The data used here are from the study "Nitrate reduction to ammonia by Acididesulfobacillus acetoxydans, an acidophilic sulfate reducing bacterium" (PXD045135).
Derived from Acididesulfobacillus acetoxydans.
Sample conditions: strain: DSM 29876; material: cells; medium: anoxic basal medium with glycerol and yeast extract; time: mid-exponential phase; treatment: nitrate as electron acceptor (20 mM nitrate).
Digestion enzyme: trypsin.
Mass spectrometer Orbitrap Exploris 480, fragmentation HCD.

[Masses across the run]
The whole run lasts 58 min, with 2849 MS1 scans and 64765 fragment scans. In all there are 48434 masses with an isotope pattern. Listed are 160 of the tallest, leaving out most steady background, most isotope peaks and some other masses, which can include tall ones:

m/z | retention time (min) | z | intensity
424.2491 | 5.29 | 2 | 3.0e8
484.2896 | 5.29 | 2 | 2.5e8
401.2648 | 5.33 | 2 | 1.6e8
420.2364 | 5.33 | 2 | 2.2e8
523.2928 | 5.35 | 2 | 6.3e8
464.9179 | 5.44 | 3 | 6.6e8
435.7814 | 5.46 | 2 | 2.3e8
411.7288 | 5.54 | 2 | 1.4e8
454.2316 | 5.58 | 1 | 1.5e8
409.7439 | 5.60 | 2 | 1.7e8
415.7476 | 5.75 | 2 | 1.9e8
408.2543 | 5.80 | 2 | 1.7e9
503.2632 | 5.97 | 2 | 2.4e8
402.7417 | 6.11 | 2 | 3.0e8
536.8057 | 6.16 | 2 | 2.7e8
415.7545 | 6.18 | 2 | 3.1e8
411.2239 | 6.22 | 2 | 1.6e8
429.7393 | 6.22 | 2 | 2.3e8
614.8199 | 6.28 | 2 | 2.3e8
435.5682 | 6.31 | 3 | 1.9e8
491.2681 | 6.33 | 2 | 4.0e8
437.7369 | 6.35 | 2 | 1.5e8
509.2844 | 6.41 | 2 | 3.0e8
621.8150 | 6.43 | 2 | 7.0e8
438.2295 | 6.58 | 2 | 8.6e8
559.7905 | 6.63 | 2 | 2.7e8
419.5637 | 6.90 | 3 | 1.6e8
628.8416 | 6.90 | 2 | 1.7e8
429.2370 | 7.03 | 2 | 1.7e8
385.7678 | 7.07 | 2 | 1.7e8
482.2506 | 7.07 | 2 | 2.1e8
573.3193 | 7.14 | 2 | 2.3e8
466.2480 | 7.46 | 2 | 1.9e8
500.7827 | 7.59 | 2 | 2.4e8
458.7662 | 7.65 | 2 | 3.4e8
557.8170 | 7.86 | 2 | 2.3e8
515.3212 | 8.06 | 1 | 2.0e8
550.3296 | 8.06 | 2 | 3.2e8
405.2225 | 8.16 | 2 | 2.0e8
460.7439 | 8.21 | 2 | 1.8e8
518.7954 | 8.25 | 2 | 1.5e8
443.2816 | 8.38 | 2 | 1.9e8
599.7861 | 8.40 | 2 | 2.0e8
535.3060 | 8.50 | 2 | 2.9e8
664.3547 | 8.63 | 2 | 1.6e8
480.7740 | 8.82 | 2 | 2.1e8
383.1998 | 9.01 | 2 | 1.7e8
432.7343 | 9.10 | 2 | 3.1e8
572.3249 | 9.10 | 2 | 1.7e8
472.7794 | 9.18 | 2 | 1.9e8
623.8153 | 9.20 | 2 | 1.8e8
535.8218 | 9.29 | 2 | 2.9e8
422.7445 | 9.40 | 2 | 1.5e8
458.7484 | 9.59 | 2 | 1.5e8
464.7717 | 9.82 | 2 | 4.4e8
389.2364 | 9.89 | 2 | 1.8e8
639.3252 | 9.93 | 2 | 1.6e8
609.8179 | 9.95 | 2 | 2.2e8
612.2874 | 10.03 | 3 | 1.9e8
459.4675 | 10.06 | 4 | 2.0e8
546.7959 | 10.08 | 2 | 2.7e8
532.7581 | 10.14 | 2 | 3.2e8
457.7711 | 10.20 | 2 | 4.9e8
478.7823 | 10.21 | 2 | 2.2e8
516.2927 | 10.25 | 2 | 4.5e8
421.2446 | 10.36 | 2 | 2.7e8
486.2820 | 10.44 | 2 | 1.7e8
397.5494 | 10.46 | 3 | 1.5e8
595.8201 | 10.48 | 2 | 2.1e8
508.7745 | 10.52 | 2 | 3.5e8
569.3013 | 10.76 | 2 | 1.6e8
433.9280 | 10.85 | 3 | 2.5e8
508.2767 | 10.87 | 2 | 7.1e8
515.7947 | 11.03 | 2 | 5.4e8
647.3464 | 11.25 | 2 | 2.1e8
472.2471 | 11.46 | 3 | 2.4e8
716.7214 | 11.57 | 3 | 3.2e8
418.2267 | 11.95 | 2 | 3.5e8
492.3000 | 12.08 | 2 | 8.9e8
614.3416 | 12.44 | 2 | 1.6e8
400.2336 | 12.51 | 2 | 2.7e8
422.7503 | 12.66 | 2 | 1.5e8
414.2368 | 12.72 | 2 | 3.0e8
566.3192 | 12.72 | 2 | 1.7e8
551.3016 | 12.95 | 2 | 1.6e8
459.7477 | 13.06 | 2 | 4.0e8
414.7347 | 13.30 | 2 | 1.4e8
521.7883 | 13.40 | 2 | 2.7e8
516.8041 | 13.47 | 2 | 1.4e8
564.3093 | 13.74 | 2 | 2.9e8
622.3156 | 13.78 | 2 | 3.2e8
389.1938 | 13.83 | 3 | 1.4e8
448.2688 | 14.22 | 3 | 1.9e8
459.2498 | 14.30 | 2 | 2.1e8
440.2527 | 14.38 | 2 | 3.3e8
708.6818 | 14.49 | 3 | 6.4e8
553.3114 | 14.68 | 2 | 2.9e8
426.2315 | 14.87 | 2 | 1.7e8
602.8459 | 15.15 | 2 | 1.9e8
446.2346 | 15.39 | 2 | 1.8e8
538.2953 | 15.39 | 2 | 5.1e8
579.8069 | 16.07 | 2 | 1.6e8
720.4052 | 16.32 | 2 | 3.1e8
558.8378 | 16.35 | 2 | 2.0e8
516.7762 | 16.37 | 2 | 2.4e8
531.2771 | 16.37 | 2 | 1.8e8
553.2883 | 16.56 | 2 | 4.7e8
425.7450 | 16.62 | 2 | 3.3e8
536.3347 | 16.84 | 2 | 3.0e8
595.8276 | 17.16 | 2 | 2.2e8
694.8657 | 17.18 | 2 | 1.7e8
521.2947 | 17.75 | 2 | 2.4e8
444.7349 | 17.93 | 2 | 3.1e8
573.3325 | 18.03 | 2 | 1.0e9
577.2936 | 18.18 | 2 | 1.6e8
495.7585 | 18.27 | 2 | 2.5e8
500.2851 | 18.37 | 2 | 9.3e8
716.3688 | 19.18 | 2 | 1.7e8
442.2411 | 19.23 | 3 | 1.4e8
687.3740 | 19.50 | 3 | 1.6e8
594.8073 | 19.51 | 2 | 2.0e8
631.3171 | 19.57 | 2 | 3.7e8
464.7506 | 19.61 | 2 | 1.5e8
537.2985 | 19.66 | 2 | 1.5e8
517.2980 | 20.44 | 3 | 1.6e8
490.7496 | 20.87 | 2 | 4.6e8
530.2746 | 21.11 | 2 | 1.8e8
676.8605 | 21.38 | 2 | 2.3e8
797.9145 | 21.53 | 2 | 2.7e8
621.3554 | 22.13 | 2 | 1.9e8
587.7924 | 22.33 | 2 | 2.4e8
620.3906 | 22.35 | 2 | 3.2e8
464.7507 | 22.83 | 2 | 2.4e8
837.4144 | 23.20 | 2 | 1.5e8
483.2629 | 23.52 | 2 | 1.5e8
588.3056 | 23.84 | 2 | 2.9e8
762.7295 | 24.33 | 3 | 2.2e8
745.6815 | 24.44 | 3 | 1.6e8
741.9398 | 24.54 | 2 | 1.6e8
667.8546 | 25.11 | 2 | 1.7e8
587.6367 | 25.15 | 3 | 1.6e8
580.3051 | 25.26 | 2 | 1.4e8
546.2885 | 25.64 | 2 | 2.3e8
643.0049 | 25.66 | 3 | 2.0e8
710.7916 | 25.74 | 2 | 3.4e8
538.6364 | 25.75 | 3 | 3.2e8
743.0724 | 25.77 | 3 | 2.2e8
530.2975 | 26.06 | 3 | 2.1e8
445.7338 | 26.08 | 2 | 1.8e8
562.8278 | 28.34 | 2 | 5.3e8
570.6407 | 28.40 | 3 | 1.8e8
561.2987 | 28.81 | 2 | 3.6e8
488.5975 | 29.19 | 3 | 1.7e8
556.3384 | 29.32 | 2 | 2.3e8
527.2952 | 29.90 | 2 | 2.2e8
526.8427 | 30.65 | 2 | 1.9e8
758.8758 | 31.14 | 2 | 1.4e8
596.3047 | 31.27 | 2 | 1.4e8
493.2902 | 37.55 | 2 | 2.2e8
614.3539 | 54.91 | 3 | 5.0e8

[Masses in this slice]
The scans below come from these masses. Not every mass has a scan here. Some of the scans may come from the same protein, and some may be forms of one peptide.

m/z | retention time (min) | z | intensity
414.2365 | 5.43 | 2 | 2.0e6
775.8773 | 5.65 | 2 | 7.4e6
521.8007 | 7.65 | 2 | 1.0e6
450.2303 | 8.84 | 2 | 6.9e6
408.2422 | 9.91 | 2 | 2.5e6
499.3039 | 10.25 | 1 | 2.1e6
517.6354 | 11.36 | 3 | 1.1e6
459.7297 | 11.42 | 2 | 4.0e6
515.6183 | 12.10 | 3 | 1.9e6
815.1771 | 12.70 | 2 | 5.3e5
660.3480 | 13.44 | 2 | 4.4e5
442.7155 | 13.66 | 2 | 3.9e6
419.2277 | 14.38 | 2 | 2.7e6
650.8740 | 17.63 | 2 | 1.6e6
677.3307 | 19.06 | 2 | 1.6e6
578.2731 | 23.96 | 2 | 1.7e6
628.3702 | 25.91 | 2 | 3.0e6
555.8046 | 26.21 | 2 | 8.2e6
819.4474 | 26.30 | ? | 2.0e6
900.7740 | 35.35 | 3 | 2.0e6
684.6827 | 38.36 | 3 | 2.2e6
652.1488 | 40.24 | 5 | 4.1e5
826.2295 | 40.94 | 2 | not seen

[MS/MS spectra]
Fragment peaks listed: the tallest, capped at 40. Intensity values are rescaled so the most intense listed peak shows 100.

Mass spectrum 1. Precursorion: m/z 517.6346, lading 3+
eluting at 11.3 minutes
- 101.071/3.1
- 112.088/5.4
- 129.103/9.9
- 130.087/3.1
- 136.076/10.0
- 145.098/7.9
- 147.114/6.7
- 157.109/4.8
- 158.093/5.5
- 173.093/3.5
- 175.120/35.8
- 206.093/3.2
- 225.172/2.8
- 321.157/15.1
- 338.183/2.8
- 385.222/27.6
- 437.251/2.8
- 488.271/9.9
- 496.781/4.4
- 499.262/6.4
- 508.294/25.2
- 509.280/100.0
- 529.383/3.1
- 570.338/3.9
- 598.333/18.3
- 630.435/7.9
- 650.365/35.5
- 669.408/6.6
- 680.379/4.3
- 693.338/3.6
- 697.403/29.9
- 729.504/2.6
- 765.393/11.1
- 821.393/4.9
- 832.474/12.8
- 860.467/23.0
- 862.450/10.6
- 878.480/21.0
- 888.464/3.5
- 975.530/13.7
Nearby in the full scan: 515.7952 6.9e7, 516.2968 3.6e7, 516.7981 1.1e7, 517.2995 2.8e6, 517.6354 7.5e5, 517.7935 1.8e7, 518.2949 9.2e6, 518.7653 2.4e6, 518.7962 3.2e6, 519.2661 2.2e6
Candidates: {"GAIHQGEQVTLIKR via the M+1 peak": 0.90}
Protein: Large ribosomal subunit assembly factor BipA (bipA, A0A8S0W8M9)
Annotation: 101.07 (a2) | 112.09 (immonium R-NH3) | 157.11 (y1-H2O) | 158.09 (y1-NH3) | 175.12 (y1) | 529.38 (y4) | 630.44 (y5) | 693.34 (b7) | 729.50 (y6) | 821.39 (b8)

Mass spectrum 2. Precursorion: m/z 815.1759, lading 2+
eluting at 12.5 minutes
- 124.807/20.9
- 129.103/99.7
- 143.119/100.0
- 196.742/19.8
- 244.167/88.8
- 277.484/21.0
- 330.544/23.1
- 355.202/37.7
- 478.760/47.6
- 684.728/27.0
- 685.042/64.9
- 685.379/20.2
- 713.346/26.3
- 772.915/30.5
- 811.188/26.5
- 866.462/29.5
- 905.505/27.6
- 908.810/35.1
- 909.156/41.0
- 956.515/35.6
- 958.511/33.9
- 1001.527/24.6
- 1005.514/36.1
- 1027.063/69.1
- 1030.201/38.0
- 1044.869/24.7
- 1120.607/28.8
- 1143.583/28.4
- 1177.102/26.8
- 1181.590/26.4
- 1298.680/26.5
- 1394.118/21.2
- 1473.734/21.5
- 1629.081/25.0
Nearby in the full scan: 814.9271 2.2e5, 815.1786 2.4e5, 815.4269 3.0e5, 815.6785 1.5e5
Candidates: no reliable match

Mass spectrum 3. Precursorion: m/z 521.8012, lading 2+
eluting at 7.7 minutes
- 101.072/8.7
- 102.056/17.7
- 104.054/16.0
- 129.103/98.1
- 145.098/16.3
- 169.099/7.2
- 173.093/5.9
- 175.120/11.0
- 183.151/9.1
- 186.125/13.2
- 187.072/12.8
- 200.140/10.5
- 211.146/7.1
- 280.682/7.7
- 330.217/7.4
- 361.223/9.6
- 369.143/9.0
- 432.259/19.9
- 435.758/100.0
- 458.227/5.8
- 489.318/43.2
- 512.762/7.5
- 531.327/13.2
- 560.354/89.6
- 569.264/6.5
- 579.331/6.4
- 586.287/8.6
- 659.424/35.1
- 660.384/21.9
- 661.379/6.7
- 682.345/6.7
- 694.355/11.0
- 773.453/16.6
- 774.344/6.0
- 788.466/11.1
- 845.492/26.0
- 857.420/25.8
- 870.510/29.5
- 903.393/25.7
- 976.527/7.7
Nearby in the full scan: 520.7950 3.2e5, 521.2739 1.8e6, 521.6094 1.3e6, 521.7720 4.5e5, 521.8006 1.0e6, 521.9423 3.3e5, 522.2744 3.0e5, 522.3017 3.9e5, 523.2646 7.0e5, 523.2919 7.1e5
Candidates: {"TAPLEVREK": 0.99}
Protein: Glutamyl-tRNA reductase (hemA, A0A8S0W3J2)
Annotation: 102.06 (immonium E) | 129.10 (y1-H2O) | 145.10 (a2) | 173.09 (b2) | 432.26 (y3) | 435.76 (y7^2) | 531.33 (y4) | 773.45 (y6) | 870.51 (y7)
Probably mixed in: AKEEQMGEVASVRK (3+, m/z 521.27): 200.14 (b2) | 458.23 (b4) | 489.32 (y4) | 560.35 (y5) | 586.29 (b5) | 659.42 (y6) | 788.47 (y7) | 845.49 (y8) | 903.39 (b8) | 976.53 (y9)

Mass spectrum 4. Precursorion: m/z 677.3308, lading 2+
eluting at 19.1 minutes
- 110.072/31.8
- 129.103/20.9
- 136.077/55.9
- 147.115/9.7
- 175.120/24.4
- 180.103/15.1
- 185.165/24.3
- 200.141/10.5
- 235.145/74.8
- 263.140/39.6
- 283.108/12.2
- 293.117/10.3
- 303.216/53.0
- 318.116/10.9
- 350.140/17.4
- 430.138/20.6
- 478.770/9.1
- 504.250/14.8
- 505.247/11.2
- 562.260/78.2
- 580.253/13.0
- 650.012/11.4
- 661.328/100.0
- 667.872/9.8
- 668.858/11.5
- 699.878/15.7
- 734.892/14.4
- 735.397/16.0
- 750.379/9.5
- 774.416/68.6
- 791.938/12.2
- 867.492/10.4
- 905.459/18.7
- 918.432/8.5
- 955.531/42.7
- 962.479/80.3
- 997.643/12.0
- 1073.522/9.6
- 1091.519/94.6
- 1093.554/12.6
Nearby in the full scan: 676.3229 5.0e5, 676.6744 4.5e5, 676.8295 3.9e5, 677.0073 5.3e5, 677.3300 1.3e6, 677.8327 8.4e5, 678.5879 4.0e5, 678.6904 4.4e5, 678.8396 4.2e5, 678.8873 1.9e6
Candidates: {"VYEGMIVGENSR": 0.99}
Protein: Large ribosomal subunit assembly factor BipA (bipA, A0A8S0W8M9)
Annotation: 136.08 (immonium Y) | 175.12 (y1) | 235.15 (a2) | 263.14 (b2) | 293.12 (YE internal) | 318.12 (EGM internal) | 562.26 (y5) | 661.33 (y6) | 774.42 (y7) | 905.46 (y8) | 962.48 (y9) | 1091.52 (y10)

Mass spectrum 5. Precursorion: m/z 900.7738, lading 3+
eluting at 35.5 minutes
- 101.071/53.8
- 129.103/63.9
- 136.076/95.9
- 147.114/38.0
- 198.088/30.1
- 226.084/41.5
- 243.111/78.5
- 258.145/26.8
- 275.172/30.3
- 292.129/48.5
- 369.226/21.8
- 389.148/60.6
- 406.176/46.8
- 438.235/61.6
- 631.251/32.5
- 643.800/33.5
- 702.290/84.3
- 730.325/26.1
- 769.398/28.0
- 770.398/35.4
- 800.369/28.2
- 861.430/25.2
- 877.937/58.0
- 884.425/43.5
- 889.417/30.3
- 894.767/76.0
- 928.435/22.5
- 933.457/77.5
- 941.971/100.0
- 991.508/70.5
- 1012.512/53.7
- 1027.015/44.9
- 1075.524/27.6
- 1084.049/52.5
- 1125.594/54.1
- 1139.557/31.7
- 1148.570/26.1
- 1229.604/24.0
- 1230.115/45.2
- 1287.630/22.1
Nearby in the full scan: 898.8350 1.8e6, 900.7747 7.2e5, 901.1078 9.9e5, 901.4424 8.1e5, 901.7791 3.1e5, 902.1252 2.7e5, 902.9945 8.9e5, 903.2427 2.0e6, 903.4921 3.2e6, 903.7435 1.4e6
Candidates: {"QNYQNAVQSEENAVIKDMSIYQK": 0.99}
Protein: Methyl-accepting chemotaxis (MCP) signaling domain protein (DEACI_0269, A0A8S0VVJ5)
Annotation: 101.07 (a1) | 129.10 (y1-H2O) | 136.08 (immonium Y) | 147.11 (y1) | 226.08 (b2-NH3) | 243.11 (b2) | 258.15 (y2-NH3) | 275.17 (y2) | 292.13 (YQ internal) | 389.15 (b3-NH3) | 406.18 (b3) | 438.24 (y3) | 631.25 (b5-NH3) | 702.29 (b6-NH3) | 769.40 (y6) | 800.37 (b7-H2O) | 877.94 (y15^2) | 884.43 (y7) | 894.77 (precursor-H2O^3) | 928.44 (b8-H2O) | 933.46 (y16-NH3^2) | 941.97 (y16^2) | 991.51 (y17^2) | 1012.51 (y8) | 1027.02 (y18^2) | 1075.52 (y19-NH3^2) | 1084.05 (y19^2) | 1125.59 (y9) | 1139.56 (y20-NH3^2) | 1229.60 (y21^2) | 1230.12 (y21^2 M+1)

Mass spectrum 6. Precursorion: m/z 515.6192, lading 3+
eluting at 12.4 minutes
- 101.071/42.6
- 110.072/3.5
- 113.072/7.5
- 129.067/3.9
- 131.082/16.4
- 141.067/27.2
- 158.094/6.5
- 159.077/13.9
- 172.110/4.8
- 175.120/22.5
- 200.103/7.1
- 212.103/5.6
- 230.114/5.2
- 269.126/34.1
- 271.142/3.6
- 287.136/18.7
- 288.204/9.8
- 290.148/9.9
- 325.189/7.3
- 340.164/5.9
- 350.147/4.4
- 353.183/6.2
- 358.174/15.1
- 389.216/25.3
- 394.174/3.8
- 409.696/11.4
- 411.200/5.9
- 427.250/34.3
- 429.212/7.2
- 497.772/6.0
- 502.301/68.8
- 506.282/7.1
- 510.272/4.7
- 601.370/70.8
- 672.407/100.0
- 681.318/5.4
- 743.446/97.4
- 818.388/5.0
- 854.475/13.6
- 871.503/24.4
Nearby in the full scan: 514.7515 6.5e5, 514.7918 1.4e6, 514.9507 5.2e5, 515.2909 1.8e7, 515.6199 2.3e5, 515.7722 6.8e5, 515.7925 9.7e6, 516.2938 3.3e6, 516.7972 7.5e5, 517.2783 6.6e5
Candidates: not identified
Seems to contain ions of: GTQAAVLVDR (2+, m/z 515.29): 159.08 (b2) | 175.12 (y1) | 287.14 (b3) | 290.15 (y2) | 358.17 (b4) | 389.22 (y3) | 429.21 (b5) | 502.30 (y4) | 601.37 (y5) | 672.41 (y6) | 743.45 (y7) | 871.50 (y8)

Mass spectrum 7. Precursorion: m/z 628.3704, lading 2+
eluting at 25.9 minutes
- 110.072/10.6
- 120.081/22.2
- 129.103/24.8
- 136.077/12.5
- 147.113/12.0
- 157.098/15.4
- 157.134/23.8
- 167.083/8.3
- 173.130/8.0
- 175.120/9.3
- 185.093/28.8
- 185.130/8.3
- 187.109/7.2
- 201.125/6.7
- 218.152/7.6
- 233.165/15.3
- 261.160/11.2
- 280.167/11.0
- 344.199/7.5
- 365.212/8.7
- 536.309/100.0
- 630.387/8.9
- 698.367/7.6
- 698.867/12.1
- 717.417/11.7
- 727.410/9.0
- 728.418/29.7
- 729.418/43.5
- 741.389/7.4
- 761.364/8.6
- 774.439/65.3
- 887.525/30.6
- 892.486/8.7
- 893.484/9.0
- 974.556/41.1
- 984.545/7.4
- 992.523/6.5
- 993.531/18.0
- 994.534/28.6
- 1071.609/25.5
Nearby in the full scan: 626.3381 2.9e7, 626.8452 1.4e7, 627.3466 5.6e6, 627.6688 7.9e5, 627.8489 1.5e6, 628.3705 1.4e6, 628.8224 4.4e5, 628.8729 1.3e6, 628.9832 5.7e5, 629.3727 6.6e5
Candidates: {"ALPSIGSGEILAK": 0.99}
Protein: Alcohol dehydrogenase GroES-like domain protein (DEACI_1568, A0A8S0Y2J9)
Annotation: 129.10 (y1-H2O) | 147.11 (y1) | 157.10 (PS-CO internal) | 157.13 (a2) | 167.08 (PS-H2O internal) | 185.09 (PS internal) | 185.13 (b2) | 201.13 (y2-NH3) | 218.15 (y2) | 536.31 (y11^2) | 630.39 (y6) | 717.42 (y7) | 774.44 (y8) | 887.53 (y9) | 974.56 (y10) | 1071.61 (y11)

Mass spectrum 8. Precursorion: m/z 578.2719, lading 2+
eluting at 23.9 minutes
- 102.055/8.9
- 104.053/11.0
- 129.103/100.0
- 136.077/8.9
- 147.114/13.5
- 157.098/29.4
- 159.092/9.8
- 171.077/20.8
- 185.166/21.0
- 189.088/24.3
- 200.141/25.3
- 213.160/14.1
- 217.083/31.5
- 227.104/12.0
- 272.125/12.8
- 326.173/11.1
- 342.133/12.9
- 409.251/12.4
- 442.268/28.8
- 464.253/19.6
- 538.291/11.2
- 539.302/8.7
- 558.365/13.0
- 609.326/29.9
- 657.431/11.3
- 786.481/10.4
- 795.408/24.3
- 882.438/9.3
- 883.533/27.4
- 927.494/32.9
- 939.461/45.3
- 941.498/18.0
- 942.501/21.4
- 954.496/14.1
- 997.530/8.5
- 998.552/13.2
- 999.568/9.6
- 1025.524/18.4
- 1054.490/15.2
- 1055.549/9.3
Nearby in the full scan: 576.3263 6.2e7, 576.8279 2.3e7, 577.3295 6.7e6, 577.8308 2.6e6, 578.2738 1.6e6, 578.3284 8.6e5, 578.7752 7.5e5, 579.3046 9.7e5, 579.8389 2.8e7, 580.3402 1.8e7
Candidates: {"TDGSWAEYVK": 0.99}
Protein: Alcohol dehydrogenase GroES-like domain protein (DEACI_1568, A0A8S0Y2J9)
Annotation: 102.06 (immonium E) | 129.10 (y1-H2O) | 136.08 (immonium Y) | 147.11 (y1) | 159.09 (immonium W) | 189.09 (a2) | 217.08 (b2) | 409.25 (y3) | 538.29 (y4) | 609.33 (y5) | 795.41 (y6) | 882.44 (y7) | 939.46 (y8) | 1054.49 (y9)

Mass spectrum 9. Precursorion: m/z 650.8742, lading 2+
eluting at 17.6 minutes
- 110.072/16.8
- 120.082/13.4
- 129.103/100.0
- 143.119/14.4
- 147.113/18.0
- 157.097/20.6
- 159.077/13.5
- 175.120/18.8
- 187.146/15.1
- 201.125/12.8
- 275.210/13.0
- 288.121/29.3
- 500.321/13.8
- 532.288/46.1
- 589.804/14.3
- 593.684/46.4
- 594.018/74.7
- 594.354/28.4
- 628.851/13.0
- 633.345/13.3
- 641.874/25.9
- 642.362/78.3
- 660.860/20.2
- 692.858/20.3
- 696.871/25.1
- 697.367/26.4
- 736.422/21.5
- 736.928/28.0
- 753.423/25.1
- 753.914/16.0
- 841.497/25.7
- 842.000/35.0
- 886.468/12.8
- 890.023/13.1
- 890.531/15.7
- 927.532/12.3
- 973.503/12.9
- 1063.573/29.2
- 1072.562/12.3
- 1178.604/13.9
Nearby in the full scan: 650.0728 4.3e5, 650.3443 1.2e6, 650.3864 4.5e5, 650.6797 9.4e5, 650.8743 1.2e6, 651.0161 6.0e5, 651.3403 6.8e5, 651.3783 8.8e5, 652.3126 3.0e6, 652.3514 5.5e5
Candidates: {"RTITQVVEAAGR": 0.60}
Protein: Methyl-accepting chemotaxis (MCP) signaling domain protein (DEACI_0269, A0A8S0VVJ5), if the peptide is right
Annotation: 175.12 (y1) | 641.87 (precursor-H2O^2) | 642.36 (precursor-NH3^2) | 927.53 (b8)

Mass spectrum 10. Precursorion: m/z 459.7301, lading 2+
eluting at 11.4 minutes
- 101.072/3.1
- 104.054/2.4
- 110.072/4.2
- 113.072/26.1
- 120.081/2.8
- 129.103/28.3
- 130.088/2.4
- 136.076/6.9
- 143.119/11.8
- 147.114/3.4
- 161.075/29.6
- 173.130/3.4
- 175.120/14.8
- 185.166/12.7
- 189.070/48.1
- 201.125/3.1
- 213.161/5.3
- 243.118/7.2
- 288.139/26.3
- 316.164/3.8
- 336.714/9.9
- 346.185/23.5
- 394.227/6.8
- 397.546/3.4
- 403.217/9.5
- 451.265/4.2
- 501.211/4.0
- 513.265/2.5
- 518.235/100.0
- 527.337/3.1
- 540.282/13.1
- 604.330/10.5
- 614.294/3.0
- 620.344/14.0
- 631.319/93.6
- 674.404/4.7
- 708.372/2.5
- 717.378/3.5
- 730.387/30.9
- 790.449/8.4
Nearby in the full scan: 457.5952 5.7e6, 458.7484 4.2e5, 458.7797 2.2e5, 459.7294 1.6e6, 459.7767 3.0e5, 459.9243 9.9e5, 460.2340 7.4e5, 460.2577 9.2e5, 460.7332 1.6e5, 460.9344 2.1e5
Candidates: {"GMVLGDNGR": 0.99}
Protein: Uncharacterized protein (DEACI_1824, A0A8S0WXV8)
Annotation: 104.05 (immonium M) | 161.08 (a2) | 175.12 (y1) | 185.17 (VL-CO internal) | 189.07 (b2) | 213.16 (VL internal) | 288.14 (b3) | 316.16 (y6^2) | 346.19 (y3) | 501.21 (y5-NH3) | 518.24 (y5) | 614.29 (y6-NH3) | 631.32 (y6) | 730.39 (y7)

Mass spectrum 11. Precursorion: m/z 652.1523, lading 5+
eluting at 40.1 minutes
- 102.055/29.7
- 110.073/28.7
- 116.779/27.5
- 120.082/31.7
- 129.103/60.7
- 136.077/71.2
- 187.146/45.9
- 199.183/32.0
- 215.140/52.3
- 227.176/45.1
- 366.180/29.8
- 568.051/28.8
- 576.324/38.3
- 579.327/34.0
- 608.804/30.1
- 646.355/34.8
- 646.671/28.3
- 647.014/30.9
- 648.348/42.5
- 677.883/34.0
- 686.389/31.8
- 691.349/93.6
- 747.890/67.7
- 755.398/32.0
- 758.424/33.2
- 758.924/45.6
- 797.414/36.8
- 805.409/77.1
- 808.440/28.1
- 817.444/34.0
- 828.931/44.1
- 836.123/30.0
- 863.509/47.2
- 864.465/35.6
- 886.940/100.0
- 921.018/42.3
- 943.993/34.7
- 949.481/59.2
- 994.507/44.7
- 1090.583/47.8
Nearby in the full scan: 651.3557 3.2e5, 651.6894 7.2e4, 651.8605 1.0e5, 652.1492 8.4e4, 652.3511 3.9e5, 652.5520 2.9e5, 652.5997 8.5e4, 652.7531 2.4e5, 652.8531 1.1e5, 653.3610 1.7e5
Candidates: {"DIHPEVGKIPAITLYDIDDLREVVDQHR": 0.90}
Protein: Glutamyl-tRNA reductase (hemA, A0A8S0W3J2)
Annotation: 102.06 (immonium E) | 110.07 (immonium H) | 136.08 (immonium Y) | 366.18 (b3) | 576.32 (y9^2) | 579.33 (b11^2) | 677.88 (b13-NH3^2) | 686.39 (b13^2) | 691.35 (b6) | 747.89 (y12^2) | 805.41 (y13^2) | 886.94 (y14^2)

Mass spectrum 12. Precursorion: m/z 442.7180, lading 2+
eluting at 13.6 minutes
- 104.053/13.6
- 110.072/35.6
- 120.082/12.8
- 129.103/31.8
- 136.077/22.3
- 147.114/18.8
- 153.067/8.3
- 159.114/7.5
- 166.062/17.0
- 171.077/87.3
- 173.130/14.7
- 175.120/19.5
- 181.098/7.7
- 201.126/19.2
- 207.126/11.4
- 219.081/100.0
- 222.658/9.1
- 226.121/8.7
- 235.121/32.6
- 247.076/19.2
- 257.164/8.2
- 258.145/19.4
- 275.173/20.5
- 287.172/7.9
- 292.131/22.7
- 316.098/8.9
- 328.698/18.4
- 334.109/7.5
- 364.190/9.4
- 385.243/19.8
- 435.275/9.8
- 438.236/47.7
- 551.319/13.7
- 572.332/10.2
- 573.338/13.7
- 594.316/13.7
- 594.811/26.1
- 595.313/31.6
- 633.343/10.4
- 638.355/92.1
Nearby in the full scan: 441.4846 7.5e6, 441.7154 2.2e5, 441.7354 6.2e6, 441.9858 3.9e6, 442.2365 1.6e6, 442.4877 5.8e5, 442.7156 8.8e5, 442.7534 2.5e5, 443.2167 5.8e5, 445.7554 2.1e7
Relative to scan 5, the neutral mass is about 1815.88 Da lighter. Shared peaks include that scan's y1, y2 and y3.
Candidates: {"DMSIYQK": 0.99}
Protein: Methyl-accepting chemotaxis (MCP) signaling domain protein (DEACI_0269, A0A8S0VVJ5)
Annotation: 104.05 (immonium M) | 129.10 (y1-H2O) | 136.08 (immonium Y) | 147.11 (y1) | 173.13 (SI-CO internal) | 201.13 (SI internal) | 219.08 (a2) | 247.08 (b2) | 257.16 (y2-H2O) | 258.15 (y2-NH3) | 275.17 (y2) | 292.13 (YQ internal) | 316.10 (b3-H2O) | 334.11 (b3) | 364.19 (SIY internal) | 438.24 (y3) | 551.32 (y4) | 638.36 (y5)

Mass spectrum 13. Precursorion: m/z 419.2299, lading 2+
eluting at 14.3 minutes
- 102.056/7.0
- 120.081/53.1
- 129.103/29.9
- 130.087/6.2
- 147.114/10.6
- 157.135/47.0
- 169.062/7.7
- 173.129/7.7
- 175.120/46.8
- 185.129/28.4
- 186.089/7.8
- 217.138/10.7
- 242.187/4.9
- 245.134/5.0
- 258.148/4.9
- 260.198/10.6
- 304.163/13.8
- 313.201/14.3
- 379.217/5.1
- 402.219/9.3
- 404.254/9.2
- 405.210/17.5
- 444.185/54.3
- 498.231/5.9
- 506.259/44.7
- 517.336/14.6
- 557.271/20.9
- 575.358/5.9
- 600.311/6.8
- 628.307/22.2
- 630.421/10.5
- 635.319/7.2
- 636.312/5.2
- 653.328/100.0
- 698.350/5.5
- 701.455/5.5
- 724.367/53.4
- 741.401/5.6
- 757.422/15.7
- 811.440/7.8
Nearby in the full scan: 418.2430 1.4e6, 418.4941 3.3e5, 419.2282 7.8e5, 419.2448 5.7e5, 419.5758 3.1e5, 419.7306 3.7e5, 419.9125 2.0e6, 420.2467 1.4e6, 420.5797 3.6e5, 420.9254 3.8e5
Candidates: {"LAFTTER": 0.99}
Protein: Polysaccharide deacetylase (DEACI_2363, A0A8S0XBW1)
Annotation: 102.06 (immonium E) | 120.08 (immonium F) | 157.14 (a2) | 175.12 (y1) | 185.13 (b2) | 304.16 (y2) | 405.21 (y3) | 506.26 (y4) | 635.32 (y5-H2O) | 653.33 (y5) | 724.37 (y6)
Probably mixed in: RGDDLALLKEK (3+, m/z 419.91): 147.11 (y1) | 404.25 (y3) | 444.19 (b4) | 517.34 (y4) | 557.27 (b5) | 628.31 (b6) | 630.42 (y5) | 701.46 (y6)

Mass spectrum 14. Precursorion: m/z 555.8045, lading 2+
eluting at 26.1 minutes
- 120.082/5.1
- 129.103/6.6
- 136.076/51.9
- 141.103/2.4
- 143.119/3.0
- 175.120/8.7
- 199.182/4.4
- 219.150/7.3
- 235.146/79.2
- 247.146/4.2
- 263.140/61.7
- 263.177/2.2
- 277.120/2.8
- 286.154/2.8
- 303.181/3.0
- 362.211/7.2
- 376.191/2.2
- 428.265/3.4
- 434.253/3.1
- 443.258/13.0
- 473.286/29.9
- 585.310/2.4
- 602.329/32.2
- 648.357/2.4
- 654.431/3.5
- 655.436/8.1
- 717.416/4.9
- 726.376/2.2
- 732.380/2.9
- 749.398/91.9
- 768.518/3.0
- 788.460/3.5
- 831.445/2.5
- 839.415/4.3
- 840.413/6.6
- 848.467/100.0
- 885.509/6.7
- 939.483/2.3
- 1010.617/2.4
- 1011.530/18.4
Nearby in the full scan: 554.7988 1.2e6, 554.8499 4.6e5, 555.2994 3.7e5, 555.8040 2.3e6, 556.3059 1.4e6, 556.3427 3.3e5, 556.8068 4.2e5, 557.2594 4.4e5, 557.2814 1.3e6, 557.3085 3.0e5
Candidates: {"VYVFEGLQR": 0.99}
Protein: Large ribosomal subunit assembly factor BipA (bipA, A0A8S0W8M9)
Annotation: 120.08 (immonium F) | 136.08 (immonium Y) | 175.12 (y1) | 219.15 (VF-CO internal) | 235.15 (a2) | 247.15 (VF internal) | 263.14 (b2) | 277.12 (FE internal) | 286.15 (y2-NH3) | 303.18 (y2) | 362.21 (b3) | 376.19 (VFE internal) | 473.29 (y4) | 602.33 (y5) | 749.40 (y6) | 831.45 (y7-NH3) | 848.47 (y7) | 1011.53 (y8)

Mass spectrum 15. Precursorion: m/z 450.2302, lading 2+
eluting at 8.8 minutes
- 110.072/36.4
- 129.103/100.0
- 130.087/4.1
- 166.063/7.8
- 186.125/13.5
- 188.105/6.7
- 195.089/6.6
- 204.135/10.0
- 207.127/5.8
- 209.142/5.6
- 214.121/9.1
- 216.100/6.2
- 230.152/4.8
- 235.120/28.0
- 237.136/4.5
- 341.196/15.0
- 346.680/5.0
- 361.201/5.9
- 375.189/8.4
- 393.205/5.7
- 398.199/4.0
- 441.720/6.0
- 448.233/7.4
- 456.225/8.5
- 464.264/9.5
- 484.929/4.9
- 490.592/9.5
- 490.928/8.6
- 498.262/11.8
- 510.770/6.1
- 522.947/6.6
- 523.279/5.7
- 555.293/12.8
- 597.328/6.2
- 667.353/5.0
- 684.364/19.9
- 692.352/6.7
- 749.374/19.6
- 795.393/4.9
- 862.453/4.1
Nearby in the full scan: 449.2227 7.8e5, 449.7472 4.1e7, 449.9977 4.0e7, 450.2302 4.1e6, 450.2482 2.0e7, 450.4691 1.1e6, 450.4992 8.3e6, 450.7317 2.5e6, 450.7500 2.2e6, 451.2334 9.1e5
Candidates: {"NTSVHWR": 0.99}
Protein: Large ribosomal subunit assembly factor BipA (bipA, A0A8S0W8M9)
Annotation: 110.07 (immonium H) | 188.11 (a2) | 216.10 (b2) | 361.20 (y2) | 393.21 (y6^2) | 441.72 (precursor-NH3^2) | 498.26 (y3) | 597.33 (y4) | 684.36 (y5)
Probably mixed in: TKPHVNVGTIGHVDHGK (4+, m/z 449.75): 204.14 (y2) | 230.15 (b2) | 341.20 (y3) | 456.23 (y4) | 464.26 (b4) | 555.29 (y5) | 692.35 (y6) | 749.37 (y7) | 862.45 (y8)

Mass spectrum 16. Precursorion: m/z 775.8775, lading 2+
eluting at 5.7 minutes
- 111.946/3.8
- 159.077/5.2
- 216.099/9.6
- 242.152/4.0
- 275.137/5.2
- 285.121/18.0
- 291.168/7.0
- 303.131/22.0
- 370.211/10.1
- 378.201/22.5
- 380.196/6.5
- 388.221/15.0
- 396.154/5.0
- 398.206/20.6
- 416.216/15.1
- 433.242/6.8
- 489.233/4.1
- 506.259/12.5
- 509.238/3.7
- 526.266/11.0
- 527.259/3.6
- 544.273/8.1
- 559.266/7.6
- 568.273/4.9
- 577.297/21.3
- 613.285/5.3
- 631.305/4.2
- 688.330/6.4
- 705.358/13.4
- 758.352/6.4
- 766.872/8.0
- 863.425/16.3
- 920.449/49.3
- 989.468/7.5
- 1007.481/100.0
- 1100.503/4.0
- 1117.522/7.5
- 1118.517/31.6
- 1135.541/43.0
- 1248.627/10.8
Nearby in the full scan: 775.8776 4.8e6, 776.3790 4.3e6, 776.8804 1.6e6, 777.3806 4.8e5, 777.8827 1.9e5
Candidates: {"TGGSLQSGSAQAQSGSK": 0.99}
Protein: Polysaccharide deacetylase (DEACI_2363, A0A8S0XBW1)
Annotation: 159.08 (b2) | 216.10 (b3) | 242.15 (LQ internal) | 275.14 (a4) | 285.12 (b4-H2O) | 291.17 (y3) | 303.13 (b4) | 378.20 (y4) | 388.22 (a5) | 398.21 (b5-H2O) | 416.22 (b5) | 489.23 (y5-NH3) | 506.26 (y5) | 526.27 (b6-H2O) | 544.27 (b6) | 559.27 (y12-H2O^2) | 568.27 (y12^2) | 577.30 (y6) | 631.31 (b7) | 688.33 (b8) | 705.36 (y7) | 766.87 (precursor-H2O^2) | 863.43 (y9) | 920.45 (y10) | 989.47 (y11-H2O) | 1007.48 (y11) | 1117.52 (y12-H2O) | 1118.52 (y12-NH3) | 1135.54 (y12) | 1248.63 (y13)

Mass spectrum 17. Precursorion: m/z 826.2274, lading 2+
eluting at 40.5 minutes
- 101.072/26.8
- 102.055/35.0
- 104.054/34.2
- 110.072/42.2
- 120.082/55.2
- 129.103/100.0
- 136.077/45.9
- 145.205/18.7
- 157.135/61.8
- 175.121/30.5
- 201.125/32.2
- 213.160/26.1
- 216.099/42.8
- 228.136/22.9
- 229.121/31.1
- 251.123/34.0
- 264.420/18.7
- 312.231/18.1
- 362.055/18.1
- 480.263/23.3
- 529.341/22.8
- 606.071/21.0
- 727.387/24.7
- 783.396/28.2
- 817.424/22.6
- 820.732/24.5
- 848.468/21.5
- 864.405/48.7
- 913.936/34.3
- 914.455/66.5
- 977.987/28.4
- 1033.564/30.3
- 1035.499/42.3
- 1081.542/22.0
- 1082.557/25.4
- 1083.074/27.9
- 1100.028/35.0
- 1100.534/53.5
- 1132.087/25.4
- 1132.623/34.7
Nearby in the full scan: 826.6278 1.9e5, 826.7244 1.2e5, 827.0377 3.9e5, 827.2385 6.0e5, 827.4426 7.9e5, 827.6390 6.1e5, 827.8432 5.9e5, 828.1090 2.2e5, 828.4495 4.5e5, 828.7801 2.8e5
Candidates: unknown

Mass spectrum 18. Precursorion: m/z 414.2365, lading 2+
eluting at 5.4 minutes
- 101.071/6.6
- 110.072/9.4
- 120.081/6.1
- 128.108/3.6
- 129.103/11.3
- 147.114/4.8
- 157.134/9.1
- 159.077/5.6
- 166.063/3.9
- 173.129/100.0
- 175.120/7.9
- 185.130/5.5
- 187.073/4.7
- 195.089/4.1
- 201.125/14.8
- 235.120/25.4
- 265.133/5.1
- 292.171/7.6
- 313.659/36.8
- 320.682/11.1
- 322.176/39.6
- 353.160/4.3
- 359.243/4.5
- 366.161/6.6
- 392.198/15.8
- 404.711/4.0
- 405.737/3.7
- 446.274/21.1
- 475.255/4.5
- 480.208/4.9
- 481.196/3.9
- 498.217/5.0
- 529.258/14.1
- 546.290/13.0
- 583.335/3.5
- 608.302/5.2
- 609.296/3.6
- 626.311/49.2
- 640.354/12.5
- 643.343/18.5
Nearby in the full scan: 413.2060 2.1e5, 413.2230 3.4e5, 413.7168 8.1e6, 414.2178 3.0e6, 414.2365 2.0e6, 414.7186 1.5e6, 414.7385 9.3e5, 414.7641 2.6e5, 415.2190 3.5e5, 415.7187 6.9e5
Candidates: {"LAPAEQAK": 0.98}
Protein: Polysaccharide deacetylase (DEACI_2363, A0A8S0XBW1)
Annotation: 101.07 (immonium Q) | 129.10 (y1-H2O) | 147.11 (y1) | 157.13 (a2) | 185.13 (b2) | 201.13 (y2-NH3) | 265.13 (y5-NH3^2) | 313.66 (y6-NH3^2) | 322.18 (y6^2) | 475.26 (y4) | 546.29 (y5) | 643.34 (y6)

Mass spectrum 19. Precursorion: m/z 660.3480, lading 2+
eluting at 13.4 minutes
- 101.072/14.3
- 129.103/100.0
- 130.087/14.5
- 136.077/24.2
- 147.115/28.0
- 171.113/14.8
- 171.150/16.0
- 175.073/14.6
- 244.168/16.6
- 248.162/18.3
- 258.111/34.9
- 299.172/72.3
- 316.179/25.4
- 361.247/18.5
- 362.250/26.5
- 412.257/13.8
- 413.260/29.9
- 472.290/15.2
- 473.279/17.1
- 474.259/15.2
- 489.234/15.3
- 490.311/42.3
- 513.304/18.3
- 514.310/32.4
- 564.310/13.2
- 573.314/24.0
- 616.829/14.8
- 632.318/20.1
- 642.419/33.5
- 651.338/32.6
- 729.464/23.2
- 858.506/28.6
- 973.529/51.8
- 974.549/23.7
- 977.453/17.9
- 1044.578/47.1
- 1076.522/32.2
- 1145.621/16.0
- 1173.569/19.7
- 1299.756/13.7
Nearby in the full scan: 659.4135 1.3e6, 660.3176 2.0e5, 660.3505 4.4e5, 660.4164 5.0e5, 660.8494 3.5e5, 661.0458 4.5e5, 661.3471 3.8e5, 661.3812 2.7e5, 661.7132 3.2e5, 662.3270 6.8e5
Candidates: {"SSTADEALRLEK": 0.99}
Protein: Large ribosomal subunit assembly factor BipA (bipA, A0A8S0W8M9)
Annotation: 129.10 (y1-H2O) | 130.09 (y1-NH3) | 147.12 (y1) | 175.07 (b2) | 258.11 (b3-H2O) | 564.31 (y10-H2O^2) | 573.31 (y10^2) | 616.83 (y11^2) | 651.34 (precursor-H2O^2) | 729.46 (y6) | 858.51 (y7) | 973.53 (y8) | 1044.58 (y9) | 1145.62 (y10) | 1173.57 (b11)

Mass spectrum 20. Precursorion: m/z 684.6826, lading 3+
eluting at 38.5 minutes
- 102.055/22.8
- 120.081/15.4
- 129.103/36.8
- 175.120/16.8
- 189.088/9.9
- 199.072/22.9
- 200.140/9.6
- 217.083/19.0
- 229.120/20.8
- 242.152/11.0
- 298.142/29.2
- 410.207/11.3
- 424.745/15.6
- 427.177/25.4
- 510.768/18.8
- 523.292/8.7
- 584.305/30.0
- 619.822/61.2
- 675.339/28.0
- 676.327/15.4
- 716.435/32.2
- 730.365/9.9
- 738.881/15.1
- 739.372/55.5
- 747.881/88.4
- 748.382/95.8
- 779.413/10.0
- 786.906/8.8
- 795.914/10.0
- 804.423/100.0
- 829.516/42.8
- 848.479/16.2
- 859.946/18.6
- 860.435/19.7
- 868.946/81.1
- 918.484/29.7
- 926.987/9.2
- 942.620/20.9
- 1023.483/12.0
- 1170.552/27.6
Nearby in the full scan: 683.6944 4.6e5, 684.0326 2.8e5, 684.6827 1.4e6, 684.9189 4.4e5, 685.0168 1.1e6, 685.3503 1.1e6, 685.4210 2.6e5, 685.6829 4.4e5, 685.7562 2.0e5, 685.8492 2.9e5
Candidates: {"ESVELQQAFGDMVSSLRR": 0.99}
Protein: Methyl-accepting chemotaxis (MCP) signaling domain protein (DEACI_0269, A0A8S0VVJ5)
Annotation: 102.06 (a1) | 120.08 (immonium F) | 175.12 (y1) | 189.09 (a2) | 199.07 (b2-H2O) | 217.08 (b2) | 229.12 (VE internal) | 242.15 (LQ internal) | 298.14 (b3-H2O) | 424.75 (y7^2) | 510.77 (y9^2) | 584.31 (y10^2) | 619.82 (y11^2) | 675.34 (y12-NH3^2) | 738.88 (y13-H2O^2) | 739.37 (y13-NH3^2) | 747.88 (y13^2) | 748.38 (y13^2 M+1) | 795.91 (y14-NH3^2) | 804.42 (y14^2) | 848.48 (y7) | 859.95 (y15-H2O^2) | 860.44 (y15-NH3^2) | 868.95 (y15^2) | 918.48 (y16^2)

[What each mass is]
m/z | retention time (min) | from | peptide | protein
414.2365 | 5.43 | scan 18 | LAPAEQAK | Polysaccharide deacetylase (A0A8S0XBW1)
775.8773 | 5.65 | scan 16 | TGGSLQSGSAQAQSGSK | Polysaccharide deacetylase (A0A8S0XBW1)
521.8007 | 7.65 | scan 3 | TAPLEVREK | hemA
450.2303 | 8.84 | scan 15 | NTSVHWR | bipA
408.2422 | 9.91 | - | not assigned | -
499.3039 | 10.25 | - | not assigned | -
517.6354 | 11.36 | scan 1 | GAIHQGEQVTLIKR via the M+1 peak | bipA
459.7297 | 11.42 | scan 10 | GMVLGDNGR | Uncharacterized protein (A0A8S0WXV8)
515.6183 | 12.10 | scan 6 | not assigned | -
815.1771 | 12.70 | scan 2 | not assigned | -
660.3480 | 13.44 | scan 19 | SSTADEALRLEK | bipA
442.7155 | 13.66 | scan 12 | DMSIYQK | Methyl-accepting chemotaxis (MCP) signaling domain protein (A0A8S0VVJ5)
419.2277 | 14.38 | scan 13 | LAFTTER | Polysaccharide deacetylase (A0A8S0XBW1)
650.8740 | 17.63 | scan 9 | RTITQVVEAAGR (uncertain) | Methyl-accepting chemotaxis (MCP) signaling domain protein (A0A8S0VVJ5), if the peptide is right
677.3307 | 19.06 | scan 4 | VYEGMIVGENSR | bipA
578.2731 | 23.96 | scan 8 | TDGSWAEYVK | Alcohol dehydrogenase GroES-like domain protein (A0A8S0Y2J9)
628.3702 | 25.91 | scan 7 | ALPSIGSGEILAK | Alcohol dehydrogenase GroES-like domain protein (A0A8S0Y2J9)
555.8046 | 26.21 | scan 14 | VYVFEGLQR | bipA
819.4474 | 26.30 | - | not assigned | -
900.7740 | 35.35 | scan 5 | QNYQNAVQSEENAVIKDMSIYQK | Methyl-accepting chemotaxis (MCP) signaling domain protein (A0A8S0VVJ5)
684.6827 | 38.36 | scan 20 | ESVELQQAFGDMVSSLRR | Methyl-accepting chemotaxis (MCP) signaling domain protein (A0A8S0VVJ5)
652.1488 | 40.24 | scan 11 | DIHPEVGKIPAITLYDIDDLREVVDQHR | hemA
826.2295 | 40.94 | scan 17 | not assigned | -

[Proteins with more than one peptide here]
- Scans 1, 4, 14, 15 and 19: 5 peptides of Large ribosomal subunit assembly factor BipA (bipA, A0A8S0W8M9). These scans cover residues 61-67, 230-243, 255-263, 518-529 and 548-559 of its 607 residues.
- Scans 3 and 11: 2 peptides of Glutamyl-tRNA reductase (hemA, A0A8S0W3J2). These scans cover residues 12-20 and 284-311 of its 445 residues.
- Scans 5, 12 and 20: 3 peptides of Methyl-accepting chemotaxis (MCP) signaling domain protein (DEACI_0269, A0A8S0VVJ5). These scans cover residues 85-107 and 251-268 of its 576 residues. Scan 9 may belong here too.
- Scans 7 and 8: 2 peptides of Alcohol dehydrogenase GroES-like domain protein (DEACI_1568, A0A8S0Y2J9). These scans cover residues 18-30 and 112-121 of its 347 residues.
- Scans 13, 16 and 18: 3 peptides of Polysaccharide deacetylase (DEACI_2363, A0A8S0XBW1). These scans cover residues 39-55, 216-223 and 265-271 of its 306 residues.